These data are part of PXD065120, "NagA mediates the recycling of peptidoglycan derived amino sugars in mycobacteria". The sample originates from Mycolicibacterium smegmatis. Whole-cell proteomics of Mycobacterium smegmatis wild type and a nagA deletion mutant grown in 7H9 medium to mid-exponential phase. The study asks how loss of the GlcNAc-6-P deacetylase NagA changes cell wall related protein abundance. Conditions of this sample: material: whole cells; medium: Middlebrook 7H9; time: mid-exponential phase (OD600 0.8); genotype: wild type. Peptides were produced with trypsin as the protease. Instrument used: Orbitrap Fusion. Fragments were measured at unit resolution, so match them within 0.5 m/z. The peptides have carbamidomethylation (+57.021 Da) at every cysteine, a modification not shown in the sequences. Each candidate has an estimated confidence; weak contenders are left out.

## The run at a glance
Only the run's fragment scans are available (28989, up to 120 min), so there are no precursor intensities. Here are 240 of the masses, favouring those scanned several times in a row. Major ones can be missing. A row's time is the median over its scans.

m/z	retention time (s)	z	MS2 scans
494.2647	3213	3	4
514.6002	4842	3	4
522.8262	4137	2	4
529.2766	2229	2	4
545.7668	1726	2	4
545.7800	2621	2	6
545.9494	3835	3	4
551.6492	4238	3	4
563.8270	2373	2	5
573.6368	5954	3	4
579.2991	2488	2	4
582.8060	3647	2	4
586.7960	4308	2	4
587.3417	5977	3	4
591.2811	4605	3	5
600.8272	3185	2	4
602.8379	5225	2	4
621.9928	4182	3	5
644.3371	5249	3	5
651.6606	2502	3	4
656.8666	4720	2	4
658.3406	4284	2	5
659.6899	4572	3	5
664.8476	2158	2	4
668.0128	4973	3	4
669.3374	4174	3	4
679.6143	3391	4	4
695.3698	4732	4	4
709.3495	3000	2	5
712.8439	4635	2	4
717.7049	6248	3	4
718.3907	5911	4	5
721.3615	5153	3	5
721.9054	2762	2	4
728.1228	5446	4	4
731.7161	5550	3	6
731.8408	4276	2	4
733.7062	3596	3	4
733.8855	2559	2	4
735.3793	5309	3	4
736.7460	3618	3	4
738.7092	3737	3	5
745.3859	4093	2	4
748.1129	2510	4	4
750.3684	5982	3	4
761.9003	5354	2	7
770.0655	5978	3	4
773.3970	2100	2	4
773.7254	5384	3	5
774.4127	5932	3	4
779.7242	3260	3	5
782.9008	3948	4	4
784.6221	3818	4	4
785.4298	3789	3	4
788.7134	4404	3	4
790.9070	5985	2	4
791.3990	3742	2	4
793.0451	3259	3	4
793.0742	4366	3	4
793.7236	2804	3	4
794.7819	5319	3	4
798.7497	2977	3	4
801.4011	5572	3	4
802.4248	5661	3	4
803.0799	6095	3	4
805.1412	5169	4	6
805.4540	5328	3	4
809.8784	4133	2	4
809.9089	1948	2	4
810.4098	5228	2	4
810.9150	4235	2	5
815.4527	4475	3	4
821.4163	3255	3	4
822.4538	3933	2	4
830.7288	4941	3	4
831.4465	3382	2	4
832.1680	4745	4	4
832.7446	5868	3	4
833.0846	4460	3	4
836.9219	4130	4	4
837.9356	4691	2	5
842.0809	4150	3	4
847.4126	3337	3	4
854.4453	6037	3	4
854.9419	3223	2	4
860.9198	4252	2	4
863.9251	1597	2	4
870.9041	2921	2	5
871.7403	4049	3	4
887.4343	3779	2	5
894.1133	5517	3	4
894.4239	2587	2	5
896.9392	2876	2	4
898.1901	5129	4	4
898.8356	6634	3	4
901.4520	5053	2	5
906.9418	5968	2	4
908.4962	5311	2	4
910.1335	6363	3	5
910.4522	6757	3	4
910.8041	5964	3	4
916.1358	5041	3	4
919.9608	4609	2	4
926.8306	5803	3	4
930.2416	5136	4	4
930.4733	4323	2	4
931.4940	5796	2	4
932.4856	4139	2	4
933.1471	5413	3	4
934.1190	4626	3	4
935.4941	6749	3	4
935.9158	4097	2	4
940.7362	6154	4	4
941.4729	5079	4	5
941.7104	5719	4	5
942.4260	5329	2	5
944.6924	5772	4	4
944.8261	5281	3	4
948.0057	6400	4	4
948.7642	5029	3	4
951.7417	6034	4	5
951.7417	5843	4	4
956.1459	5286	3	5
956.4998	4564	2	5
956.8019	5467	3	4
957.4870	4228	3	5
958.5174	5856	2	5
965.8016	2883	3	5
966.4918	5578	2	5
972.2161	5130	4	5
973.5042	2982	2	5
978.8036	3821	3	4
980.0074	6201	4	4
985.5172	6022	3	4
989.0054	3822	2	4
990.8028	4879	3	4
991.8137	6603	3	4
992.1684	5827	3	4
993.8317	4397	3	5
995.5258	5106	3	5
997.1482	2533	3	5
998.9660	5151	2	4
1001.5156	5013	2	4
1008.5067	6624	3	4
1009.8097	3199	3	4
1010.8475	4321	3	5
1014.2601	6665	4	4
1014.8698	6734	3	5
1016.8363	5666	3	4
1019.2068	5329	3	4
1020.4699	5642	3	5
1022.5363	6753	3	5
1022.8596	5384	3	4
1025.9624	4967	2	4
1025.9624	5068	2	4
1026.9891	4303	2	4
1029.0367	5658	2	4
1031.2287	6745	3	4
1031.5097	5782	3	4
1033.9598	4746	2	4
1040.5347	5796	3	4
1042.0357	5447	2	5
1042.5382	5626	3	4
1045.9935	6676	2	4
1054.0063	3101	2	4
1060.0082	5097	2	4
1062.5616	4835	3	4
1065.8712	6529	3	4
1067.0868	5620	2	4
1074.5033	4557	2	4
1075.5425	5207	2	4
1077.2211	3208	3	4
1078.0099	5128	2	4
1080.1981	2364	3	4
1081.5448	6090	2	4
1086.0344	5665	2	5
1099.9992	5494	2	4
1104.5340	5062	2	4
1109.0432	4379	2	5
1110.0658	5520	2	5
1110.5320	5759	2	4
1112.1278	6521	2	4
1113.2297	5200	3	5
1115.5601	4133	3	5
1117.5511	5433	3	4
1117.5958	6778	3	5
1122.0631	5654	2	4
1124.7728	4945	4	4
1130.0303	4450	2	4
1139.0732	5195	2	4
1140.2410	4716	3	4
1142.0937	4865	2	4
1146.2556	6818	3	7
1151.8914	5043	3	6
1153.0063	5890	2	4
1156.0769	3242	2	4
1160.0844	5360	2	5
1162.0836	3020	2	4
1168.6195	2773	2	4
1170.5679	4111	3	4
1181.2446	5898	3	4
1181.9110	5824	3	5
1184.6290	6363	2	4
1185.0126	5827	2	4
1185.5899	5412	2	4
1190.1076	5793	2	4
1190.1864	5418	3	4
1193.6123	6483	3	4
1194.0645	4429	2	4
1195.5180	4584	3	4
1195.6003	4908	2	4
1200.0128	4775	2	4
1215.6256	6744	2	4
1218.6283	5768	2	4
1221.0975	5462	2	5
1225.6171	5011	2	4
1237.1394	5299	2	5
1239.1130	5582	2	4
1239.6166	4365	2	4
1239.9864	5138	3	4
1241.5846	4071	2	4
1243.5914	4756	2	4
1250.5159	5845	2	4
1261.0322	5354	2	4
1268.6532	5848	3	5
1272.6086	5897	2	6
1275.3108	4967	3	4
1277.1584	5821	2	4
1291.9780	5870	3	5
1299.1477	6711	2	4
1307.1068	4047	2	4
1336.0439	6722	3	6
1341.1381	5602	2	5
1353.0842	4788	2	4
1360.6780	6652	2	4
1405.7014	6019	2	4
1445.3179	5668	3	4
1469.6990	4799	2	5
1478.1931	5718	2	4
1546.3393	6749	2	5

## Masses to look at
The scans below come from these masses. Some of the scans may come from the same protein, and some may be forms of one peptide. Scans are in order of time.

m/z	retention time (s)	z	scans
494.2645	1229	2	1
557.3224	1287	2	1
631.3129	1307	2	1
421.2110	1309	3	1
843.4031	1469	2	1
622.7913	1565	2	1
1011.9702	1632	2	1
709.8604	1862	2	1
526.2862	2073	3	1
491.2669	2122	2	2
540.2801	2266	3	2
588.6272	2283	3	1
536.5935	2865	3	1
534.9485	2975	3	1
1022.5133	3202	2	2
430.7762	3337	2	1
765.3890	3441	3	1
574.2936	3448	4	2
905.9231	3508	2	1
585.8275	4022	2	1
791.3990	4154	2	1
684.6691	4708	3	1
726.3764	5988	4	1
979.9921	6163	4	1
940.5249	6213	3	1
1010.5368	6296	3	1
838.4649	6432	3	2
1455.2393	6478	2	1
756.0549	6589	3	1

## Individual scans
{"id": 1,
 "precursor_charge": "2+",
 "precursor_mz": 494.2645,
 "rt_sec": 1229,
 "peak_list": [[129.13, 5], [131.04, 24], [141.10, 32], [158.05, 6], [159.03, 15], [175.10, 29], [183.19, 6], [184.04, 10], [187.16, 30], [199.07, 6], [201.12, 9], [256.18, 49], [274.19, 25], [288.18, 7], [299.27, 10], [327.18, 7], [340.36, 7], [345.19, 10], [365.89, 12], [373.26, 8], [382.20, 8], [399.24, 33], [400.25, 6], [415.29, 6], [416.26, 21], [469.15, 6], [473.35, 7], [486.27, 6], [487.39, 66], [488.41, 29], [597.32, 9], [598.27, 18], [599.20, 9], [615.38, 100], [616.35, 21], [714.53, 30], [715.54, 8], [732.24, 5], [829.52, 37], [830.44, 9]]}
Identified fragments: [(175.10, "y1 +R"), (274.19, "y2 +V"), (345.19, "y3 +A"), (416.26, "y4 +A"), (487.39, "y5 +A"), (615.38, "y6 +Q"), (373.26, "b4"), (158.05, "y1-17"), (256.18, "y2-18"), (327.18, "y3-18"), (597.32, "y6-18"), (598.27, "y6-17"), (399.24, "y4-17 or y8-18^2+"), (488.41, "y5 M+1"), (599.20, "y6-17 M+1"), (616.35, "y6 M+1")]
Best hit: TAAEQAAAVR (confidence 99%)

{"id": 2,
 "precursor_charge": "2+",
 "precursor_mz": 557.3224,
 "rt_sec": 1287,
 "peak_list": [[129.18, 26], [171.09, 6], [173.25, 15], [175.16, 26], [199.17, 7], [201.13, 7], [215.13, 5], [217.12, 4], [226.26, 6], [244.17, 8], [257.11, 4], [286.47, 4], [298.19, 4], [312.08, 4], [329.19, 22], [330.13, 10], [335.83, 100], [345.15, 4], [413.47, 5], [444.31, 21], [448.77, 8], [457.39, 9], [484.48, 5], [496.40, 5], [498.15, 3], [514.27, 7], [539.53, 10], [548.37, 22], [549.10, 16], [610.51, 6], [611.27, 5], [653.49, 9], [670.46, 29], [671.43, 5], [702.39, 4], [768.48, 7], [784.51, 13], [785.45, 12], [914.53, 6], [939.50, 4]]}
Identified fragments: [(175.16, "y1 +R"), (670.46, "y5"), (785.45, "y6 +D"), (457.39, "y7^2+ +K"), (201.13, "b2 +SI"), (329.19, "b3 +K"), (939.50, "b8"), (768.48, "y6-17"), (312.08, "b3-17"), (173.25, "a2"), (335.83, "y5^2+ or b6^2+"), (444.31, "y3 or b4"), (653.49, "y5-17 or b6-17"), (548.37, "precursor-18^2+"), (549.10, "precursor-17^2+"), (671.43, "y5 M+1")]
Best hit: SIKDPELRR (confidence 99%)

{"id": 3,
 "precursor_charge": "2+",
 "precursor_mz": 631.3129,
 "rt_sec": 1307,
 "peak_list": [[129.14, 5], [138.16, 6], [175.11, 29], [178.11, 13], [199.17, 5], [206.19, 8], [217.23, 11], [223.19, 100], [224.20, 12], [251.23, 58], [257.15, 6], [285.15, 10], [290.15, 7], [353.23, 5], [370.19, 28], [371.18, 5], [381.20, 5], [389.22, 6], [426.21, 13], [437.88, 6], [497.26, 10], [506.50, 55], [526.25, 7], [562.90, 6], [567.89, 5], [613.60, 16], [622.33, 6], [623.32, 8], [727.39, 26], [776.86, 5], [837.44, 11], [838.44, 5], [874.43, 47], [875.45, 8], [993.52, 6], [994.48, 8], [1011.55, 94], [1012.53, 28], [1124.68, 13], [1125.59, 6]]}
Identified fragments: [(175.11, "y1 +R"), (290.15, "y2 +D"), (389.22, "y3 +V"), (526.25, "y4 +H"), (727.39, "y6 +NS"), (874.43, "y7 +F"), (437.88, "y7^2+"), (1011.55, "y8 +H"), (506.50, "y8^2+"), (1124.68, "y9 +I"), (562.90, "y9^2+"), (251.23, "b2 +HI"), (993.52, "y8-18"), (994.48, "y8-17"), (497.26, "y8-18^2+"), (370.19, "b3-18"), (223.19, "a2"), (622.33, "precursor-18^2+"), (875.45, "y7 M+1"), (1012.53, "y8 M+1"), (1125.59, "y9 M+1")]
Best hit: HIHFNSHVDR (confidence 99%)

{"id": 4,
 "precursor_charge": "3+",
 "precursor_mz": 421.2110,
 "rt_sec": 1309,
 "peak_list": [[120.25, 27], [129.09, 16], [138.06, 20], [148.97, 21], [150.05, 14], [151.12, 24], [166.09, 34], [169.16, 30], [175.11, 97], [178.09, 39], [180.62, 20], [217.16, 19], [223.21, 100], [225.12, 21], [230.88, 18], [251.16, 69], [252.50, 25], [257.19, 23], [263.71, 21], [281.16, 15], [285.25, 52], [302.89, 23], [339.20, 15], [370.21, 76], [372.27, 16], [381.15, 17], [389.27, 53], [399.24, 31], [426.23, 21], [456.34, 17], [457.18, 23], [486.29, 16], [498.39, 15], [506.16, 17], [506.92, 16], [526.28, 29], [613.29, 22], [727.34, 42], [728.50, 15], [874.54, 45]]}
The same neutral mass as scan 3, at another charge and at about the same time. Shared peaks include scan 3's b2, y1, y3, y4, y6, y7 and y8^2+.
Identified fragments: [(175.11, "y1 +R"), (389.27, "y3 +VD"), (526.28, "y4 +H"), (263.71, "y4^2+"), (613.29, "y5 +S"), (727.34, "y6 +N"), (874.54, "y7 +F"), (506.16, "y8^2+ +H"), (251.16, "b2 +HI"), (217.16, "b5^3+ +HFN"), (372.27, "y3-17"), (370.21, "b3-18"), (223.21, "a2"), (728.50, "y6 M+1")]
Best hit: HIHFNSHVDR (confidence 99%)

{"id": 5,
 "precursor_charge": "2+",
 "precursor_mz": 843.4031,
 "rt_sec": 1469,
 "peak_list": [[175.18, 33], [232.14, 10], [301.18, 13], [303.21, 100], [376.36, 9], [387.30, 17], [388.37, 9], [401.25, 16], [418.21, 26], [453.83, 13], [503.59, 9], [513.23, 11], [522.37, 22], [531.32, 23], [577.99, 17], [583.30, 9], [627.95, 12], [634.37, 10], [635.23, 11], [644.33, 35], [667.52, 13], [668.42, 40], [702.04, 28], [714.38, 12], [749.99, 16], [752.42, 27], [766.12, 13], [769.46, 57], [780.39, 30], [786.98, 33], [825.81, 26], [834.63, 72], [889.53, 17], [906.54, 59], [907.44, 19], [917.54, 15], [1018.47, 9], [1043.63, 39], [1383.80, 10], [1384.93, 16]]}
Identified fragments: [(175.18, "y1 +R"), (232.14, "y2 +G"), (303.21, "y3 +A"), (418.21, "y4 +D"), (531.32, "y5 +L"), (668.42, "y6 +H"), (769.46, "y7 +T"), (906.54, "y8 +H"), (453.83, "y8^2+"), (1043.63, "y9 +H"), (522.37, "y9^2+"), (644.33, "y11^2+ +DE"), (702.04, "y12^2+ +D"), (786.98, "y14^2+ +GI"), (780.39, "b7"), (917.54, "b8 +H"), (1018.47, "b9 +T"), (1383.80, "b12 +HLD"), (401.25, "y4-17"), (376.36, "y7-18^2+"), (889.53, "y8-17"), (577.99, "y10-18^2+"), (752.42, "y7-17 or a7"), (834.63, "precursor-18^2+"), (907.44, "y8 M+1")]
Best hit: IGIDDEHHTHLDAGR (confidence 99%)

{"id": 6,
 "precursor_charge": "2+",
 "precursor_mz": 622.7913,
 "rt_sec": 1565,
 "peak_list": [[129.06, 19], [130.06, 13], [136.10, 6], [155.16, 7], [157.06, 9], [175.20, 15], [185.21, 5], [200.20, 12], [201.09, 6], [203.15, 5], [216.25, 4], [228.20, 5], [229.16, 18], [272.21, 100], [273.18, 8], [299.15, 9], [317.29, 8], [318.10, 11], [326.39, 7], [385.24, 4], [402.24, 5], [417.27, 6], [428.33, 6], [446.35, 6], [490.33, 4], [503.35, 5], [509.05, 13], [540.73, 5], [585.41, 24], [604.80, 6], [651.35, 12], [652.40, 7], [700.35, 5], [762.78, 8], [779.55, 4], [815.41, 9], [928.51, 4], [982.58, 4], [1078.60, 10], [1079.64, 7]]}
Identified fragments: [(272.21, "y2 +PR"), (585.41, "y5 +PTD"), (700.35, "y6 +D"), (815.41, "y7 +D"), (928.51, "y8 +I"), (203.15, "b2 +TT"), (317.29, "b3 +N"), (185.21, "b2-18"), (299.15, "b3-18"), (402.24, "a4"), (175.20, "y1 or a2")]
Best hit: TTNIDDPTDPR (confidence 99%)

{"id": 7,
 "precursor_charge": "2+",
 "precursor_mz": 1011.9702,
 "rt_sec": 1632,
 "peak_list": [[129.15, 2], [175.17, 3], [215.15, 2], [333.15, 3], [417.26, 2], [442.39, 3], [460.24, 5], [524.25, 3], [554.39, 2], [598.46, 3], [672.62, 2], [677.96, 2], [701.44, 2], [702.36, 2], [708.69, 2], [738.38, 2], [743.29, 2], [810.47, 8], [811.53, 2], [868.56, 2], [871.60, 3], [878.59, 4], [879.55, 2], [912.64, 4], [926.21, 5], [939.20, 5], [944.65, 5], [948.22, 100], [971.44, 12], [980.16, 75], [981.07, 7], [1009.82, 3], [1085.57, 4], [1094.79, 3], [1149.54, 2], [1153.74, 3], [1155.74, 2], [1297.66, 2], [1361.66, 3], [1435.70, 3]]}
Identified fragments: [(175.17, "y1 +R"), (524.25, "y4 +TM[Oxidation]T"), (215.15, "b2 +IT"), (442.39, "b4 +LN"), (598.46, "b5 +R"), (810.47, "b7 +PD"), (811.53, "b7 M+1")]
Best hit: ITLNRPDAANGM[Oxidation]NDTM[Oxidation]TR (confidence 90%)

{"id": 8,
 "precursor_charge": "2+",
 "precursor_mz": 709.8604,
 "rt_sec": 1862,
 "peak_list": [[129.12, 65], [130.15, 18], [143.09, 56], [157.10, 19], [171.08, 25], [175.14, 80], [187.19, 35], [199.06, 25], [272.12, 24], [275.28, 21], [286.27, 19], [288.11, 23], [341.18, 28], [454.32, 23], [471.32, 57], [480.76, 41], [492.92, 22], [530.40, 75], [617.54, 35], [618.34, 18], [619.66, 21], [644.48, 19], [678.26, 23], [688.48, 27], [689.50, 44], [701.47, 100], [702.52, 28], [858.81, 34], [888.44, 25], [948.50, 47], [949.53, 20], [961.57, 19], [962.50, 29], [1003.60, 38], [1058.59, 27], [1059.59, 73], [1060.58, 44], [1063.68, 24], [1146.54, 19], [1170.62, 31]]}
Identified fragments: [(175.14, "y1 +R"), (948.50, "y8"), (1063.68, "y9 +D"), (471.32, "b4"), (689.50, "b6 +AF"), (1003.60, "b9 +NAE"), (157.10, "y1-18"), (286.27, "y2-17"), (454.32, "b4-17"), (129.12, "a1"), (949.53, "y8 M+1")]
Best hit: RAQDAFNAELQR (confidence 90%)

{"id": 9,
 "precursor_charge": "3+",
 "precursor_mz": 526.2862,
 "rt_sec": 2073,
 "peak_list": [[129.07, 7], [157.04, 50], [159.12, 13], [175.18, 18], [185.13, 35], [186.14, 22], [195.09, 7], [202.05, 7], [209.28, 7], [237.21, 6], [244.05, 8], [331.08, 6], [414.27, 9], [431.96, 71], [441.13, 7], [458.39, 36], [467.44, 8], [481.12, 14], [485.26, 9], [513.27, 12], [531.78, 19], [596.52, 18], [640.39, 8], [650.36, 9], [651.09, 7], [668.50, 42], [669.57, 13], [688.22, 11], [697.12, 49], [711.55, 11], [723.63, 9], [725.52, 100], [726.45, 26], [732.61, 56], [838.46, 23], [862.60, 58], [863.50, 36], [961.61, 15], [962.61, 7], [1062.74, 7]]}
Identified fragments: [(175.18, "y1 +R"), (458.39, "y4 +PSV"), (668.50, "y6 +PL"), (725.52, "y7 +G"), (862.60, "y8 +H"), (431.96, "y8^2+"), (961.61, "y9 +V"), (481.12, "y9^2+"), (1062.74, "y10 +T"), (531.78, "y10^2+"), (596.52, "y11^2+ +E"), (697.12, "y13^2+ +SN"), (732.61, "y14^2+ +A"), (185.13, "b2 +IA"), (723.63, "y14-18^2+"), (669.57, "y6 M+1"), (726.45, "y7 M+1"), (863.50, "y8 M+1"), (962.61, "y9 M+1")]
Best hit: IASNETVHGPLPSVR (confidence 99%)

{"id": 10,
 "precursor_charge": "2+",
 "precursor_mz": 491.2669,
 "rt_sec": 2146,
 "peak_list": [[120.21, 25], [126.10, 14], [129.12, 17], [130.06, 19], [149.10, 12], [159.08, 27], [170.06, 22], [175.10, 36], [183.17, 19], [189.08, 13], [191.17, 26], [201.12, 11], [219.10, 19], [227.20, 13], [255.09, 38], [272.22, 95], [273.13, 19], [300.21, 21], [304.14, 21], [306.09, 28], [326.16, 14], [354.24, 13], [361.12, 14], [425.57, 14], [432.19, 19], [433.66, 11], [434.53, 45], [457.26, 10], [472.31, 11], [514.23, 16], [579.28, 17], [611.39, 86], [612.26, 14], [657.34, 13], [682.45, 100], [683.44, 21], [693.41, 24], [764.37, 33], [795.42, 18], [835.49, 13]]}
Identified fragments: [(175.10, "y1 +R"), (457.26, "y5"), (514.23, "y6 +G"), (611.39, "y7 +P"), (682.45, "y8 +A"), (795.42, "y9 +I"), (300.21, "b2 +WI"), (272.22, "y2 or a2"), (612.26, "y7 M+1"), (683.44, "y8 M+1")]
Best hit: WIAPGGAGPR (confidence 99%)

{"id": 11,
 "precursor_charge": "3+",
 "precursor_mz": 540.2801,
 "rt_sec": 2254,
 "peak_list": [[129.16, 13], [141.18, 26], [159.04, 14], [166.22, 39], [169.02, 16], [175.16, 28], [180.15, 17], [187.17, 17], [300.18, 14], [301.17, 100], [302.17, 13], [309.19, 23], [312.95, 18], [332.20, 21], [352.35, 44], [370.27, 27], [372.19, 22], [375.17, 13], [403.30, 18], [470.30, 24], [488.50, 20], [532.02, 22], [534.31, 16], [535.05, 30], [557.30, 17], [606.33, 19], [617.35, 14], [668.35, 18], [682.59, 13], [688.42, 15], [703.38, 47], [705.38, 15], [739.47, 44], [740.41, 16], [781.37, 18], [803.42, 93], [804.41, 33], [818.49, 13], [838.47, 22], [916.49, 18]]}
Identified fragments: [(301.17, "y3 +PGK"), (372.19, "y4 +A"), (606.33, "y6 +AY"), (703.38, "y7 +P"), (352.35, "y7^2+"), (470.30, "b4"), (617.35, "b5 +M[Oxidation]"), (309.19, "b5^2+"), (688.42, "b6 +A"), (803.42, "b7 +D"), (916.49, "b8 +L"), (129.16, "y1-18"), (804.41, "b7 M+1")]
Best hit: LRAEM[Oxidation]ADLPAYAPGK (confidence 99%)

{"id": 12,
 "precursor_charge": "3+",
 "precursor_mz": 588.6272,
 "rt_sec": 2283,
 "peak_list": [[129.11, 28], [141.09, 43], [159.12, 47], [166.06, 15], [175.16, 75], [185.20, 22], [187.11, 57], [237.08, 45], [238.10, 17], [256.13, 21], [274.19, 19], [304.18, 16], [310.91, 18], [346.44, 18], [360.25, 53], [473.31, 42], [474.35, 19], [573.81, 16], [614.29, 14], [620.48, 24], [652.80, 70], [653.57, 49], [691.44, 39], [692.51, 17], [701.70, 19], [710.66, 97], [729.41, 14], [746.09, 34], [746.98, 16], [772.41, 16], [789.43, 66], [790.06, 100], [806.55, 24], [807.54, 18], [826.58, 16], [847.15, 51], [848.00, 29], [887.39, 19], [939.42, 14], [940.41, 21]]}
Identified fragments: [(175.16, "y1 +R"), (360.25, "y3 +GK"), (473.31, "y4 +L"), (620.48, "y5 +F"), (310.91, "y5^2+"), (691.44, "y6 +A"), (346.44, "y6^2+"), (806.55, "y7 +D"), (652.80, "y12^2+"), (710.66, "y13^2+ +D"), (746.09, "y14^2+ +A"), (789.43, "y15^2+ +S"), (847.15, "y16^2+ +D"), (187.11, "b2 +AD"), (274.19, "b3 +S"), (256.13, "b3-18"), (940.41, "b10-18"), (159.12, "a2"), (692.51, "y6 M+1")]
Best hit: ADSADGREGVDAFLGKR (confidence 99%)

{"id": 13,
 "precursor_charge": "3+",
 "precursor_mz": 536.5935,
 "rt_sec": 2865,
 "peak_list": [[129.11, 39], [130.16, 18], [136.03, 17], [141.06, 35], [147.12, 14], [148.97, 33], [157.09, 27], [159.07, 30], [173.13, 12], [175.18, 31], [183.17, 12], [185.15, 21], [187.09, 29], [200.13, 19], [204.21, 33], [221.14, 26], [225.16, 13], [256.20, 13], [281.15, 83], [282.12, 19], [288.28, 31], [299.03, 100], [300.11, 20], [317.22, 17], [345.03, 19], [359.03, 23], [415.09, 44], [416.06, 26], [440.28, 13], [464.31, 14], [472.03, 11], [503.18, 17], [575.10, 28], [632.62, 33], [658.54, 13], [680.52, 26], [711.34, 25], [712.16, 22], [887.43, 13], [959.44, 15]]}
Relative to scan 12, the neutral mass is about 156.10 Da lighter. The peaks in common include that scan's b2. Moved by the same mass, divided by the ion's charge: that scan's y3 to 204.21 (y2 here), y4 to 317.22 (y3 here), y5 to 464.31 (y4 here), y12^2+ to 575.10 (y11^2+ here), y13^2+ to 632.62 (y12^2+ here).
Identified fragments: [(147.12, "y1 +K"), (204.21, "y2 +G"), (317.22, "y3 +L"), (464.31, "y4 +F"), (575.10, "y11^2+"), (632.62, "y12^2+ +D"), (711.34, "y14^2+ +SA"), (187.09, "b2 +AD"), (345.03, "b4 +SA"), (129.11, "y1-18"), (256.20, "b3-18"), (159.07, "a2")]
Best hit: ADSADGREGVDAFLGK (confidence 90%)

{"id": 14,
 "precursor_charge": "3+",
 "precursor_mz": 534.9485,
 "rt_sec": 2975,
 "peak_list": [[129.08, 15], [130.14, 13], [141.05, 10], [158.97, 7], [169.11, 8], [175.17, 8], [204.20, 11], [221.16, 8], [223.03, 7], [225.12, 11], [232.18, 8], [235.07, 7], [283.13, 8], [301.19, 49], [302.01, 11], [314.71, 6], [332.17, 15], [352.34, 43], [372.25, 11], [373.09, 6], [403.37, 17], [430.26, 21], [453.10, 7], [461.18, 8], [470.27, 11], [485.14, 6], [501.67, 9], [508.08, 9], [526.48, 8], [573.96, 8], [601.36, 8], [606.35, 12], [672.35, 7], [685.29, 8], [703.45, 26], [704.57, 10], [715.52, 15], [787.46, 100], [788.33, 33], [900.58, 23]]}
Compared with scan 11, the neutral mass is about 15.99 Da lighter. Shared peaks include scan 11's b4, y3, y4, y6, y7 and y7^2+. Moved by the same mass: that scan's b5 to 601.36, b6 to 672.35, b7 to 787.46, b8 to 900.58.
Identified fragments: [(204.20, "y2 +GK"), (301.19, "y3 +P"), (372.25, "y4 +A"), (606.35, "y6 +AY"), (703.45, "y7 +P"), (352.34, "y7^2+"), (501.67, "y10^2+ +ADL"), (470.27, "b4"), (601.36, "b5 +M"), (672.35, "b6 +A"), (787.46, "b7 +D"), (900.58, "b8 +L"), (129.08, "y1-18"), (283.13, "y3-18"), (704.57, "y7 M+1"), (788.33, "b7 M+1")]
Best hit: LRAEMADLPAYAPGK (confidence 99%)

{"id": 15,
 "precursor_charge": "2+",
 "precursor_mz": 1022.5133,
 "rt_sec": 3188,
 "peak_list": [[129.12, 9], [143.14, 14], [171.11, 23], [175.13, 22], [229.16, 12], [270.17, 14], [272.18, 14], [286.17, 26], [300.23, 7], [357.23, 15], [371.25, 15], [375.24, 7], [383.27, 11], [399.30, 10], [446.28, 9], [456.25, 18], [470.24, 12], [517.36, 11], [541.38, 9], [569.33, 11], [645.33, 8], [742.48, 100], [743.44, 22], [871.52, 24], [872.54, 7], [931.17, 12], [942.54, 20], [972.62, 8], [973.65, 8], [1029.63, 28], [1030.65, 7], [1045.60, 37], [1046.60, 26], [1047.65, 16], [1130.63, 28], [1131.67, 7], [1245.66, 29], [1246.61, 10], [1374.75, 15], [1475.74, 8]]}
Identified fragments: [(175.13, "y1 +R"), (375.24, "y3 +TV"), (446.28, "y4 +A"), (517.36, "y5 +A"), (645.33, "y7 +GA"), (742.48, "y8 +P"), (871.52, "y9 +E"), (942.54, "y10 +A"), (1029.63, "y11 +S"), (1130.63, "y12 +T"), (1245.66, "y13 +D"), (1374.75, "y14 +E"), (1475.74, "y15 +T"), (171.11, "b2 +AV"), (270.17, "b3 +V"), (399.30, "b4 +E"), (456.25, "b5 +G"), (569.33, "b6 +I"), (357.23, "y3-18"), (143.14, "a2"), (371.25, "a4"), (541.38, "a6"), (743.44, "y8 M+1"), (872.54, "y9 M+1"), (1030.65, "y11 M+1"), (1131.67, "y12 M+1"), (1246.61, "y13 M+1")]
Best hit: AVVEGITEDTSAEPGAAATVR (confidence 99%)

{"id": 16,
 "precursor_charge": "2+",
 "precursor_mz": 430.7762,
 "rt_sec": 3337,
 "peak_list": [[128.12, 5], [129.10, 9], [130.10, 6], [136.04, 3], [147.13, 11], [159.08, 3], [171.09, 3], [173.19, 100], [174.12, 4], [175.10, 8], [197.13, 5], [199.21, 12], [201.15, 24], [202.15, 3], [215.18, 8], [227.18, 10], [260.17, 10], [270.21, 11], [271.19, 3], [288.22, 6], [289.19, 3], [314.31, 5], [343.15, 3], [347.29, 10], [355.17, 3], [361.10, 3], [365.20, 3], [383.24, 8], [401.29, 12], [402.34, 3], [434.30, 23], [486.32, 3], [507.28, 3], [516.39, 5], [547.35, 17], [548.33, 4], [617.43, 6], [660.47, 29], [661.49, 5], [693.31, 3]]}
Identified fragments: [(147.13, "y1 +K"), (260.17, "y2 +L"), (347.29, "y3 +S"), (434.30, "y4 +S"), (547.35, "y5 +L"), (660.47, "y6 +L"), (201.15, "b2 +SL"), (314.31, "b3 +L"), (129.10, "y1-18"), (173.19, "a2"), (486.32, "a5"), (548.33, "y5 M+1"), (661.49, "y6 M+1")]
Best hit: SLLLSSLK (confidence 99%)

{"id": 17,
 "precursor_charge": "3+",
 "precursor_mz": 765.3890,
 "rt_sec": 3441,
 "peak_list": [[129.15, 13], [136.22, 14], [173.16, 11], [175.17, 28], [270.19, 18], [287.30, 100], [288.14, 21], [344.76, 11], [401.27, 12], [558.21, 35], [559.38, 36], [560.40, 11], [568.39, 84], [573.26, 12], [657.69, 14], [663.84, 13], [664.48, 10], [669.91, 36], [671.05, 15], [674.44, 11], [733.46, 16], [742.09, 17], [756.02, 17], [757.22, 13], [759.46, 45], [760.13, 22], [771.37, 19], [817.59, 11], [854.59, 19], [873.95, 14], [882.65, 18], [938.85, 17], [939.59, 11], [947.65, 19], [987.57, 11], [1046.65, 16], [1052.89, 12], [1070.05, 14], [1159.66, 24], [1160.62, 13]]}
Identified fragments: [(175.17, "y1 +R"), (573.26, "y4 +LRE"), (287.30, "y4^2+"), (344.76, "y5^2+ +D"), (568.39, "y9^2+"), (674.44, "y11^2+ +PD"), (756.02, "y12^2+ +Y"), (669.91, "y16^3+"), (742.09, "y18^3+ +TD"), (173.16, "b2 +AT"), (401.27, "b4 +DL"), (1159.66, "b10"), (559.38, "y9-18^2+"), (270.19, "b3-18"), (947.65, "b8 or y15^2+"), (759.46, "precursor-18^3+"), (136.22, "immonium Y"), (1160.62, "b10 M+1")]
Best hit: ATDLINRYPDNGYLDLRER (confidence 99%)

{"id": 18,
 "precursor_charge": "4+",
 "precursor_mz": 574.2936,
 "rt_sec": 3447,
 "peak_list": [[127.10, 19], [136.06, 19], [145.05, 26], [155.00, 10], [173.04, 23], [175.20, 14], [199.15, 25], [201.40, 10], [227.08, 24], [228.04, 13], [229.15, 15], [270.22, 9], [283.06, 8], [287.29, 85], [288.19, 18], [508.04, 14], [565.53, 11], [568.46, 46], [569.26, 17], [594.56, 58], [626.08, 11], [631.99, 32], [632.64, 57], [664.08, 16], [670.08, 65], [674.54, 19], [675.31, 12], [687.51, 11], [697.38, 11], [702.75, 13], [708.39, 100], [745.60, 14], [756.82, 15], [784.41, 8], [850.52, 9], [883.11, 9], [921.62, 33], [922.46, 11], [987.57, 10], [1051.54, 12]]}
The same neutral mass as scan 17, in a different charge state and at about the same time. The peaks in common include that scan's b2, y1, y4^2+, y9^2+, y11^2+ and y16^3+.
Identified fragments: [(175.20, "y1 +R"), (287.29, "y4^2+ +LRE"), (568.46, "y9^2+"), (626.08, "y10^2+ +D"), (674.54, "y11^2+ +P"), (594.56, "y14^3+ +NRY"), (631.99, "y15^3+ +I"), (670.08, "y16^3+ +L"), (708.39, "y17^3+ +D"), (173.04, "b2 +AT"), (201.40, "b4^2+ +DL"), (155.00, "b2-18"), (270.22, "b3-18"), (1051.54, "b18-18^2+"), (145.05, "a2 or b3^2+"), (136.06, "immonium Y")]
Best hit: ATDLINRYPDNGYLDLRER (confidence 99%)

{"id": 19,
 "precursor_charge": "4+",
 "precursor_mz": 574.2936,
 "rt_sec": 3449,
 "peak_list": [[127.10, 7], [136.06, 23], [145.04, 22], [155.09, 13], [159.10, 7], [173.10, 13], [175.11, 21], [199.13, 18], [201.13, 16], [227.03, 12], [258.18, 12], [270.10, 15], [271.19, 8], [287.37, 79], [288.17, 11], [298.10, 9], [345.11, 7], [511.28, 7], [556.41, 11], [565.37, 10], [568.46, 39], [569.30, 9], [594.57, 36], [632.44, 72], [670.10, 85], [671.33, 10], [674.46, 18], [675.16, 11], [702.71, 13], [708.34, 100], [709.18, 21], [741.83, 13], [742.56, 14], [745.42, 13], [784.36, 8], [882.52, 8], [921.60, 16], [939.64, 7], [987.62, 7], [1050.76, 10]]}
The same precursor as scan 18 and at about the same time. The peaks in common include that scan's y1, y4^2+, y9^2+, y11^2+, y14^3+, y15^3+, y16^3+ and y17^3+.
Identified fragments: [(175.11, "y1 +R"), (287.37, "y4^2+ +LRE"), (345.11, "y5^2+ +D"), (511.28, "y8^2+ +GYL"), (568.46, "y9^2+ +N"), (674.46, "y11^2+ +PD"), (594.57, "y14^3+ +NRY"), (632.44, "y15^3+ +I"), (670.10, "y16^3+ +L"), (708.34, "y17^3+ +D"), (741.83, "y18^3+ +T"), (173.10, "b2 +AT"), (201.13, "b4^2+ +DL"), (155.09, "b2-18"), (270.10, "b3-18"), (145.04, "a2"), (556.41, "y4-17 or y13^3+"), (136.06, "immonium Y")]
Best hit: ATDLINRYPDNGYLDLRER (confidence 99%)

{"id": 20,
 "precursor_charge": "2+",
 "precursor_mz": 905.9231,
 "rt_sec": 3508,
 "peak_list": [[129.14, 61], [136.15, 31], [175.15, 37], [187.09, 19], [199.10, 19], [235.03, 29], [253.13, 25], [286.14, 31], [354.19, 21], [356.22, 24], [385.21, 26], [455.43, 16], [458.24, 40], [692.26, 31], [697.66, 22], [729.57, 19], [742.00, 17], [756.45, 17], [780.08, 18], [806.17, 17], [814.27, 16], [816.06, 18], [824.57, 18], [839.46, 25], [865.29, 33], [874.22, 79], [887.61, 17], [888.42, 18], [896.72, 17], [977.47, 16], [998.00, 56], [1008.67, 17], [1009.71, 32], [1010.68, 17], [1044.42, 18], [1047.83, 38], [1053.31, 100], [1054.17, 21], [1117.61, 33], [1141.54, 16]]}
Identified fragments: [(175.15, "y1 +R"), (977.47, "y9"), (729.57, "y13^2+"), (780.08, "y14^2+ +T"), (253.13, "b2 +DH"), (354.19, "b3 +T"), (839.46, "y15-18^2+"), (235.03, "b2-18"), (888.42, "y8-18 or b8-17"), (896.72, "precursor-18^2+")]
Best hit: DHTHDLDAM[Oxidation]LAAITDR (confidence 90%)

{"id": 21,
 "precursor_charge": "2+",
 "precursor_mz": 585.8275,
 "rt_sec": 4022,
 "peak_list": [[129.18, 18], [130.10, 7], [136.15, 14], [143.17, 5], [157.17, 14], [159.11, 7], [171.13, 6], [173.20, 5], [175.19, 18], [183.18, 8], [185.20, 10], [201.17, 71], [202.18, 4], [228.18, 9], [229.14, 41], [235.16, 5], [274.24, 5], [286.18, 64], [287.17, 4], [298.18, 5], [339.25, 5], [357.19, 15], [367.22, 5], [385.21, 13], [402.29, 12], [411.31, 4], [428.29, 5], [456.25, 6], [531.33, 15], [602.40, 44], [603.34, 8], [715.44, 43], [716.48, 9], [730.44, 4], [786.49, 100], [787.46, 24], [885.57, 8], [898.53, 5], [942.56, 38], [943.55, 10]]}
Identified fragments: [(175.19, "y1 +R"), (274.24, "y2 +V"), (402.29, "y3 +Q"), (531.33, "y4 +E"), (602.40, "y5 +A"), (715.44, "y6 +L"), (786.49, "y7 +A"), (885.57, "y8 +V"), (942.56, "y9 +G"), (229.14, "b2 +DL"), (286.18, "b3 +G"), (385.21, "b4 +V"), (456.25, "b5 +A"), (157.17, "y1-18"), (367.22, "b4-18"), (201.17, "a2"), (357.19, "a4"), (428.29, "a5"), (603.34, "y5 M+1"), (716.48, "y6 M+1"), (787.46, "y7 M+1"), (943.55, "y9 M+1")]
Best hit: DLGVALAEQVR (confidence 99%)

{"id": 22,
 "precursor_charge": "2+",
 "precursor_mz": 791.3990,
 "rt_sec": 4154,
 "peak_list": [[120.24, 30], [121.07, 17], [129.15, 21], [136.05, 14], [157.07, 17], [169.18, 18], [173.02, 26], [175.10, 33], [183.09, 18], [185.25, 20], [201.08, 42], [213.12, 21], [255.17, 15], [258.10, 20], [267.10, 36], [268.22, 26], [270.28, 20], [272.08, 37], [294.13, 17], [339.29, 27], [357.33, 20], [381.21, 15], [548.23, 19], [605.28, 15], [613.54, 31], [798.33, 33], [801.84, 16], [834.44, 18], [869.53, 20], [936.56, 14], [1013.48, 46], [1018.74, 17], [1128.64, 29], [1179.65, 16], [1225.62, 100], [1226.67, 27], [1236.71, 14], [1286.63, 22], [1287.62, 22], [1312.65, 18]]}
Identified fragments: [(175.10, "y1 +R"), (272.08, "y2 +P"), (548.23, "y4 +YL"), (798.33, "y6 +SY"), (869.53, "y7 +A"), (1013.48, "y9 +GS"), (1128.64, "y10 +D"), (1225.62, "y11 +P"), (613.54, "y11^2+"), (1312.65, "y12 +S"), (157.07, "b2 +VG"), (270.28, "b3 +L"), (357.33, "b4 +S"), (255.17, "y2-17"), (339.29, "b4-18"), (1179.65, "b12-18"), (129.15, "a2"), (136.05, "immonium Y"), (1226.67, "y11 M+1")]
Best hit: VGLSPDGSASYYLPR (confidence 99%)

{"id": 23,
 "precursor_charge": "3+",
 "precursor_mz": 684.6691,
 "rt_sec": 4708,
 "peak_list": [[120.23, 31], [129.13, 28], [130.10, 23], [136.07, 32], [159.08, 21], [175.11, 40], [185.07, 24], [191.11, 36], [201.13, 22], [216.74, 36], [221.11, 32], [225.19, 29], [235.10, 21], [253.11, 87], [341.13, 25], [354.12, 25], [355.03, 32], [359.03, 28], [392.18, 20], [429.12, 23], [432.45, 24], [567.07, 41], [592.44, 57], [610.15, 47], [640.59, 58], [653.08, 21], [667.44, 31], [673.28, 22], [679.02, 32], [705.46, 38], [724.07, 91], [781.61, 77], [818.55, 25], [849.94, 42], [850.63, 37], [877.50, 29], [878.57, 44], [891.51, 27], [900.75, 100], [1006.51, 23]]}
Compared with scan 20, this peptide measures about 241.15 Da heavier. The peaks in common include scan 20's b2, b3 and y1. Shifted by that mass, divided by the ion's charge: scan 20's y13^2+ to 849.94 (y15^2+ here), y14^2+ to 900.75 (y16^2+ here).
Identified fragments: [(175.11, "y1 +R"), (432.45, "y3 +RT"), (216.74, "y3^2+"), (610.15, "y11^2+"), (667.44, "y12^2+ +D"), (724.07, "y13^2+ +L"), (781.61, "y14^2+ +D"), (849.94, "y15^2+ +H"), (567.07, "y15^3+"), (900.75, "y16^2+ +T"), (253.11, "b2 +DH"), (354.12, "b3 +T"), (891.51, "y16-18^2+"), (235.10, "b2-18"), (225.19, "a2"), (679.02, "precursor-18^3+")]
Best hit: DHTHDLDAMLAAITDRTR (confidence 90%)

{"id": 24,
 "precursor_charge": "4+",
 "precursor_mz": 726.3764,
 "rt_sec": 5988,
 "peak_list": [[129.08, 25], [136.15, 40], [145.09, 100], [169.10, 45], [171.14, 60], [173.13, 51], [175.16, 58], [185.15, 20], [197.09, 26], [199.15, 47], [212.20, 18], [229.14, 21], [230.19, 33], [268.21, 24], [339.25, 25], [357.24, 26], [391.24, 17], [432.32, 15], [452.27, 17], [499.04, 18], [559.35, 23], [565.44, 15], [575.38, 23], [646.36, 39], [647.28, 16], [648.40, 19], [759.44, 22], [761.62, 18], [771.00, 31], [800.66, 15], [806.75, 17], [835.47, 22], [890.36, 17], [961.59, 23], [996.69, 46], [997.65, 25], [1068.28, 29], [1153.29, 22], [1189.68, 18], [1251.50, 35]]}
Identified fragments: [(175.16, "y1 +R"), (391.24, "y3 +TD"), (575.38, "y5 +AI"), (646.36, "y6 +A"), (759.44, "y7 +L"), (961.59, "y9 +AM"), (1189.68, "y11 +LD"), (1068.28, "y19^2+"), (1153.29, "y21^2+ +AV"), (1251.50, "y23^2+ +PV"), (173.13, "b2 +TA"), (230.19, "b3 +G"), (648.40, "b19^3+"), (212.20, "b3-18"), (145.09, "a2"), (647.28, "y6 M+1")]
Best hit: TAGATPVAVALRDHTHDLDAMLAAITDR (confidence 99%)

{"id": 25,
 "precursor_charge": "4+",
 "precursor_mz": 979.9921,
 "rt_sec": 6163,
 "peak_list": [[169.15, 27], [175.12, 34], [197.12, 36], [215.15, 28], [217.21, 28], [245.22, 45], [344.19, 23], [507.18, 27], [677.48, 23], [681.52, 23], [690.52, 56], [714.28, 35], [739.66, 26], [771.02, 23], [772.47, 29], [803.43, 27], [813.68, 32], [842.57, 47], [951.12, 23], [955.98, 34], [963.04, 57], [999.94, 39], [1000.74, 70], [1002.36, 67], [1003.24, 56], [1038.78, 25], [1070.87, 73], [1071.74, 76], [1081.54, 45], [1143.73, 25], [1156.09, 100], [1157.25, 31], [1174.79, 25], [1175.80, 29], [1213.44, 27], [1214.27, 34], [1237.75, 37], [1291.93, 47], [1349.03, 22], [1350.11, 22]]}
Identified fragments: [(175.12, "y1 +R"), (813.68, "y15^2+"), (1002.36, "y18^2+ +FTE"), (1070.87, "y19^2+ +H"), (714.28, "y19^3+"), (1156.09, "y21^2+ +GI"), (771.02, "y21^3+"), (1213.44, "y22^2+ +D"), (1349.03, "y25^2+ +DGV"), (999.94, "y28^3+ +IST"), (197.12, "b2 +VP"), (344.19, "b3 +F"), (677.48, "b6 +FDA"), (169.15, "a2"), (803.43, "b8-18 or y22-18^3+")]
Best hit: VPFFDAGSVISTDGVDGIHFTEANNRDLGVALAEQVR (confidence 90%)

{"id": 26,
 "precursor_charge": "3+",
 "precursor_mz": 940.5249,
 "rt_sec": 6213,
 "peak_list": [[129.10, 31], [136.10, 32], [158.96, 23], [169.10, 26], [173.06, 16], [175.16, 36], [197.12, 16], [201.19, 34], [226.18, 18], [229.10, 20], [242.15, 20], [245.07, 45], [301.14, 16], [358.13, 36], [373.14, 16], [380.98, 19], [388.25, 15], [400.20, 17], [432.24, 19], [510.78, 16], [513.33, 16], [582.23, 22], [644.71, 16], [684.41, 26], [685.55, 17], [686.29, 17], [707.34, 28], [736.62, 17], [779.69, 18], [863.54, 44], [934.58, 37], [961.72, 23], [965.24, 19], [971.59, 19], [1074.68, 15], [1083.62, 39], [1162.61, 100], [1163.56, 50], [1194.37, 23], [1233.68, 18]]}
Identified fragments: [(175.16, "y1 +R"), (197.12, "y3^2+ +AF"), (707.34, "y6 +TNV"), (863.54, "y8 +GV"), (432.24, "y8^2+"), (934.58, "y9 +A"), (1162.61, "y11 +PM"), (1233.68, "y12 +A"), (684.41, "y20^3+"), (158.96, "b2 +SA"), (400.20, "b4 +LQ"), (513.33, "b5 +I"), (1074.68, "b11-17"), (1163.56, "y11 M+1")]
Best hit: SALQIGSIALHSPVVLAPMAGVTNVAFR (confidence 90%)

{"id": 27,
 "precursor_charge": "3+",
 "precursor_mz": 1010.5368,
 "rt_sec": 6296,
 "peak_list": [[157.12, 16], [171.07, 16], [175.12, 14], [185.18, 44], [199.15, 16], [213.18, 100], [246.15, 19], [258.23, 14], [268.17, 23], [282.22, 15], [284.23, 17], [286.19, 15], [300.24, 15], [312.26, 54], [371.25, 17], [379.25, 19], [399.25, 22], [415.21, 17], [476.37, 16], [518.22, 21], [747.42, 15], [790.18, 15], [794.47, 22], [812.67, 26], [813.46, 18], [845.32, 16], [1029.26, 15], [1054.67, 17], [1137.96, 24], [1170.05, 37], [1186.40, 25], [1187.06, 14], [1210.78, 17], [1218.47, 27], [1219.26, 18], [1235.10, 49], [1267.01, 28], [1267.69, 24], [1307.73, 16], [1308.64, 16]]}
Identified fragments: [(518.22, "y5"), (794.47, "y7 +FE"), (790.18, "y13^2+"), (1029.26, "y17^2+"), (1170.05, "y20^2+ +PLA"), (1218.47, "y21^2+ +P"), (812.67, "y21^3+"), (1267.01, "y22^2+ +P"), (213.18, "b2 +VL"), (312.26, "b3 +V"), (258.23, "y2-17"), (185.18, "a2"), (284.23, "a3")]
Best hit: VLVVSPPPLAPM[Oxidation]PHPWFQLIFEGGEQK (confidence 90%)

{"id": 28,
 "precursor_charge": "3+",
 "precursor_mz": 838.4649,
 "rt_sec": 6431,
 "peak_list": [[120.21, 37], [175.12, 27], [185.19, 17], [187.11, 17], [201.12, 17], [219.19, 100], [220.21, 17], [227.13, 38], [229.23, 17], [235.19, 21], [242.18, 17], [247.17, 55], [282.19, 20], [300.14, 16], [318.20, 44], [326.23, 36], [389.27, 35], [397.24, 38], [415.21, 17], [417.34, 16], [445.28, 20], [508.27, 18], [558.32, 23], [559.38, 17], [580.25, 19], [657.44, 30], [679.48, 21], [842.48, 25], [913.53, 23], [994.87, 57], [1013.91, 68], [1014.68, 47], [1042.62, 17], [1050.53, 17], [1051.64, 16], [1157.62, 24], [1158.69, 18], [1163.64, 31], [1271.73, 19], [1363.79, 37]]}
Identified fragments: [(175.12, "y1 +R"), (580.25, "y4 +EYI"), (679.48, "y5 +V"), (842.48, "y6 +Y"), (913.53, "y7 +A"), (1042.62, "y8 +E"), (1157.62, "y9 +D"), (1013.91, "y17^2+"), (247.17, "b2 +FV"), (318.20, "b3 +A"), (389.27, "b4 +A"), (229.23, "b2-18"), (300.14, "b3-18"), (219.19, "a2"), (120.21, "immonium F"), (1158.69, "y9 M+1")]
Best hit: FVAAVPPHILVVLDEAYVEYIR (confidence 99%)

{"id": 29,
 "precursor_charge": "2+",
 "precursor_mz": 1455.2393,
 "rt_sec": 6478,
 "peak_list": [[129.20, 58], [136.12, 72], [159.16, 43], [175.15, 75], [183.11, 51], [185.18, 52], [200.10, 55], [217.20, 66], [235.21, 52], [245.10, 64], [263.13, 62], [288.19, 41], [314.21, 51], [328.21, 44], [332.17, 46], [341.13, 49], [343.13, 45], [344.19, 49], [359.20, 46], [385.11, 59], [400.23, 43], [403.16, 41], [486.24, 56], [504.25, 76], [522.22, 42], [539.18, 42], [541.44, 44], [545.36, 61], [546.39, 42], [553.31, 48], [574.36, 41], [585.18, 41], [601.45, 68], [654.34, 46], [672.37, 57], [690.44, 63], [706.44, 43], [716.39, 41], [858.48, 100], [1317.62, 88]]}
Identified fragments: [(175.15, "y1 +R"), (359.20, "y3 +LA"), (601.45, "y5 +EL"), (716.39, "y6 +D"), (858.48, "y8 +AA"), (1317.62, "y12"), (263.13, "b2 +VY"), (245.10, "b2-18"), (344.19, "b3-18"), (235.21, "a2"), (136.12, "immonium Y")]
Best hit: VYVPFSATSVSQAAAIACLDAADELLAR (confidence 90%)

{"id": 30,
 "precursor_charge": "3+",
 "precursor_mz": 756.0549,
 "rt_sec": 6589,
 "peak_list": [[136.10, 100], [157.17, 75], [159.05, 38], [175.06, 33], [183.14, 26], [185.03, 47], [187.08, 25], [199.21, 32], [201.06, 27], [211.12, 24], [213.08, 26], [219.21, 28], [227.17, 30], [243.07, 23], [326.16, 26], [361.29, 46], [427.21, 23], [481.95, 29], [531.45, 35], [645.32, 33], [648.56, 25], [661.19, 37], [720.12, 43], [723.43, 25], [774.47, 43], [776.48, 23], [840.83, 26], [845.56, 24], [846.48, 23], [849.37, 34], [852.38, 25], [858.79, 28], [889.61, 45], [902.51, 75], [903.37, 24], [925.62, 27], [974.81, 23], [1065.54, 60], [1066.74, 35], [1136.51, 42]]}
Identified fragments: [(175.06, "y1 +R"), (361.29, "y2 +W"), (531.45, "y4 +AV"), (645.32, "y5 +N"), (774.47, "y6 +E"), (845.56, "y7 +A"), (902.51, "y8 +G"), (1065.54, "y9 +Y"), (1136.51, "y10 +A"), (185.03, "b2 +AL"), (889.61, "b8"), (157.17, "a2 or y1-18"), (136.10, "immonium Y"), (159.05, "immonium W"), (903.37, "y8 M+1")]
Best hit: ALYAEVLEQLAYGAENAVWR (confidence 98%)

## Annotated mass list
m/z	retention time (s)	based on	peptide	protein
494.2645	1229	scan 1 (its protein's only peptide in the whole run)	TAAEQAAAVR	NLP/P60 (I7FPG6) (rests on one peptide)
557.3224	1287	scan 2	SIKDPELRR	Monooxygenase (A0QR91)
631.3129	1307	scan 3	HIHFNSHVDR	Monooxygenase (A0QR91)
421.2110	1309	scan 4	HIHFNSHVDR	Monooxygenase (A0QR91)
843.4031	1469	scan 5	IGIDDEHHTHLDAGR	tRNA-dihydrouridine synthase (A0R4B5)
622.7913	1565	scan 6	TTNIDDPTDPR	Lipolytic enzyme, G-D-S-L (A0R5U7)
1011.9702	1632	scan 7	ITLNRPDAANGM[Oxidation]NDTM[Oxidation]TR	Enoyl-CoA hydratase/isomerase (A0R088)
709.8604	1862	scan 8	RAQDAFNAELQR	Monooxygenase (A0QR91)
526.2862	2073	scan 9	IASNETVHGPLPSVR	pat
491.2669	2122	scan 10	WIAPGGAGPR	pat
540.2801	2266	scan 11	LRAEM[Oxidation]ADLPAYAPGK	pat
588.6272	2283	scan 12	ADSADGREGVDAFLGKR	Enoyl-CoA hydratase/isomerase (A0R088)
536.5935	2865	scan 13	ADSADGREGVDAFLGK	Enoyl-CoA hydratase/isomerase (A0R088)
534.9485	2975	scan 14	LRAEMADLPAYAPGK	pat
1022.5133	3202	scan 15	AVVEGITEDTSAEPGAAATVR	Transcriptional regulator-like protein (I7GAS5)
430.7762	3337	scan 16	SLLLSSLK	Enoyl-CoA hydratase/isomerase (A0R088)
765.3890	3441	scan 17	ATDLINRYPDNGYLDLRER	pat
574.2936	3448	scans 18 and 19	ATDLINRYPDNGYLDLRER	pat
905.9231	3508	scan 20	DHTHDLDAM[Oxidation]LAAITDR	pat
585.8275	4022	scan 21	DLGVALAEQVR	Lipolytic enzyme, G-D-S-L (A0R5U7)
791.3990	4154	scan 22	VGLSPDGSASYYLPR	Enoyl-CoA hydratase/isomerase (A0R088)
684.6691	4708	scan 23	DHTHDLDAMLAAITDRTR	pat
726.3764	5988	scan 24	TAGATPVAVALRDHTHDLDAMLAAITDR	pat
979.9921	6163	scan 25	VPFFDAGSVISTDGVDGIHFTEANNRDLGVALAEQVR	Lipolytic enzyme, G-D-S-L (A0R5U7)
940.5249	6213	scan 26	SALQIGSIALHSPVVLAPMAGVTNVAFR	tRNA-dihydrouridine synthase (A0R4B5)
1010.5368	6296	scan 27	VLVVSPPPLAPM[Oxidation]PHPWFQLIFEGGEQK	Lipolytic enzyme, G-D-S-L (A0R5U7)
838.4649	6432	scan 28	FVAAVPPHILVVLDEAYVEYIR	pat
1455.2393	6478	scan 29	VYVPFSATSVSQAAAIACLDAADELLAR	pat
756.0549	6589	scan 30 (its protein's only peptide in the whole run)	ALYAEVLEQLAYGAENAVWR	Linear primary-alkylsulfatase (A0R5W9) (rests on one peptide)

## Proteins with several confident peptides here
- Scans 2, 3, 4 and 8: 3 peptides of Monooxygenase (MSMEG_1030, A0QR91). These scans cover residues 102-111, 273-281 and 431-442 of its 499 residues.
- Scans 5 and 26: 2 peptides of tRNA-dihydrouridine synthase (MSMEG_5774, A0R4B5). These scans cover residues 11-38 and 165-179 of its 389 residues.
- Scans 6, 21, 25 and 27: 4 peptides of Lipolytic enzyme, G-D-S-L (MSMEG_6317, A0R5U7). These scans cover residues 57-67, 134-160 and 177-213 of its 216 residues.
- Scans 7, 12, 13, 16 and 22: 5 peptides of Enoyl-CoA hydratase/isomerase (MSMEG_4299, A0R088). These scans cover residues 20-37, 140-154, 215-222 and 240-256 of its 261 residues.
- Scans 9, 10, 11, 14, 17, 18, 19, 20, 23, 24, 28 and 29: 9 peptides of Aromatic amino acid aminotransferase (pat, A0R5X8). These scans cover residues 5-19, 27-41, 47-65, 117-146, 169-190, 240-267 and 347-356 of its 361 residues.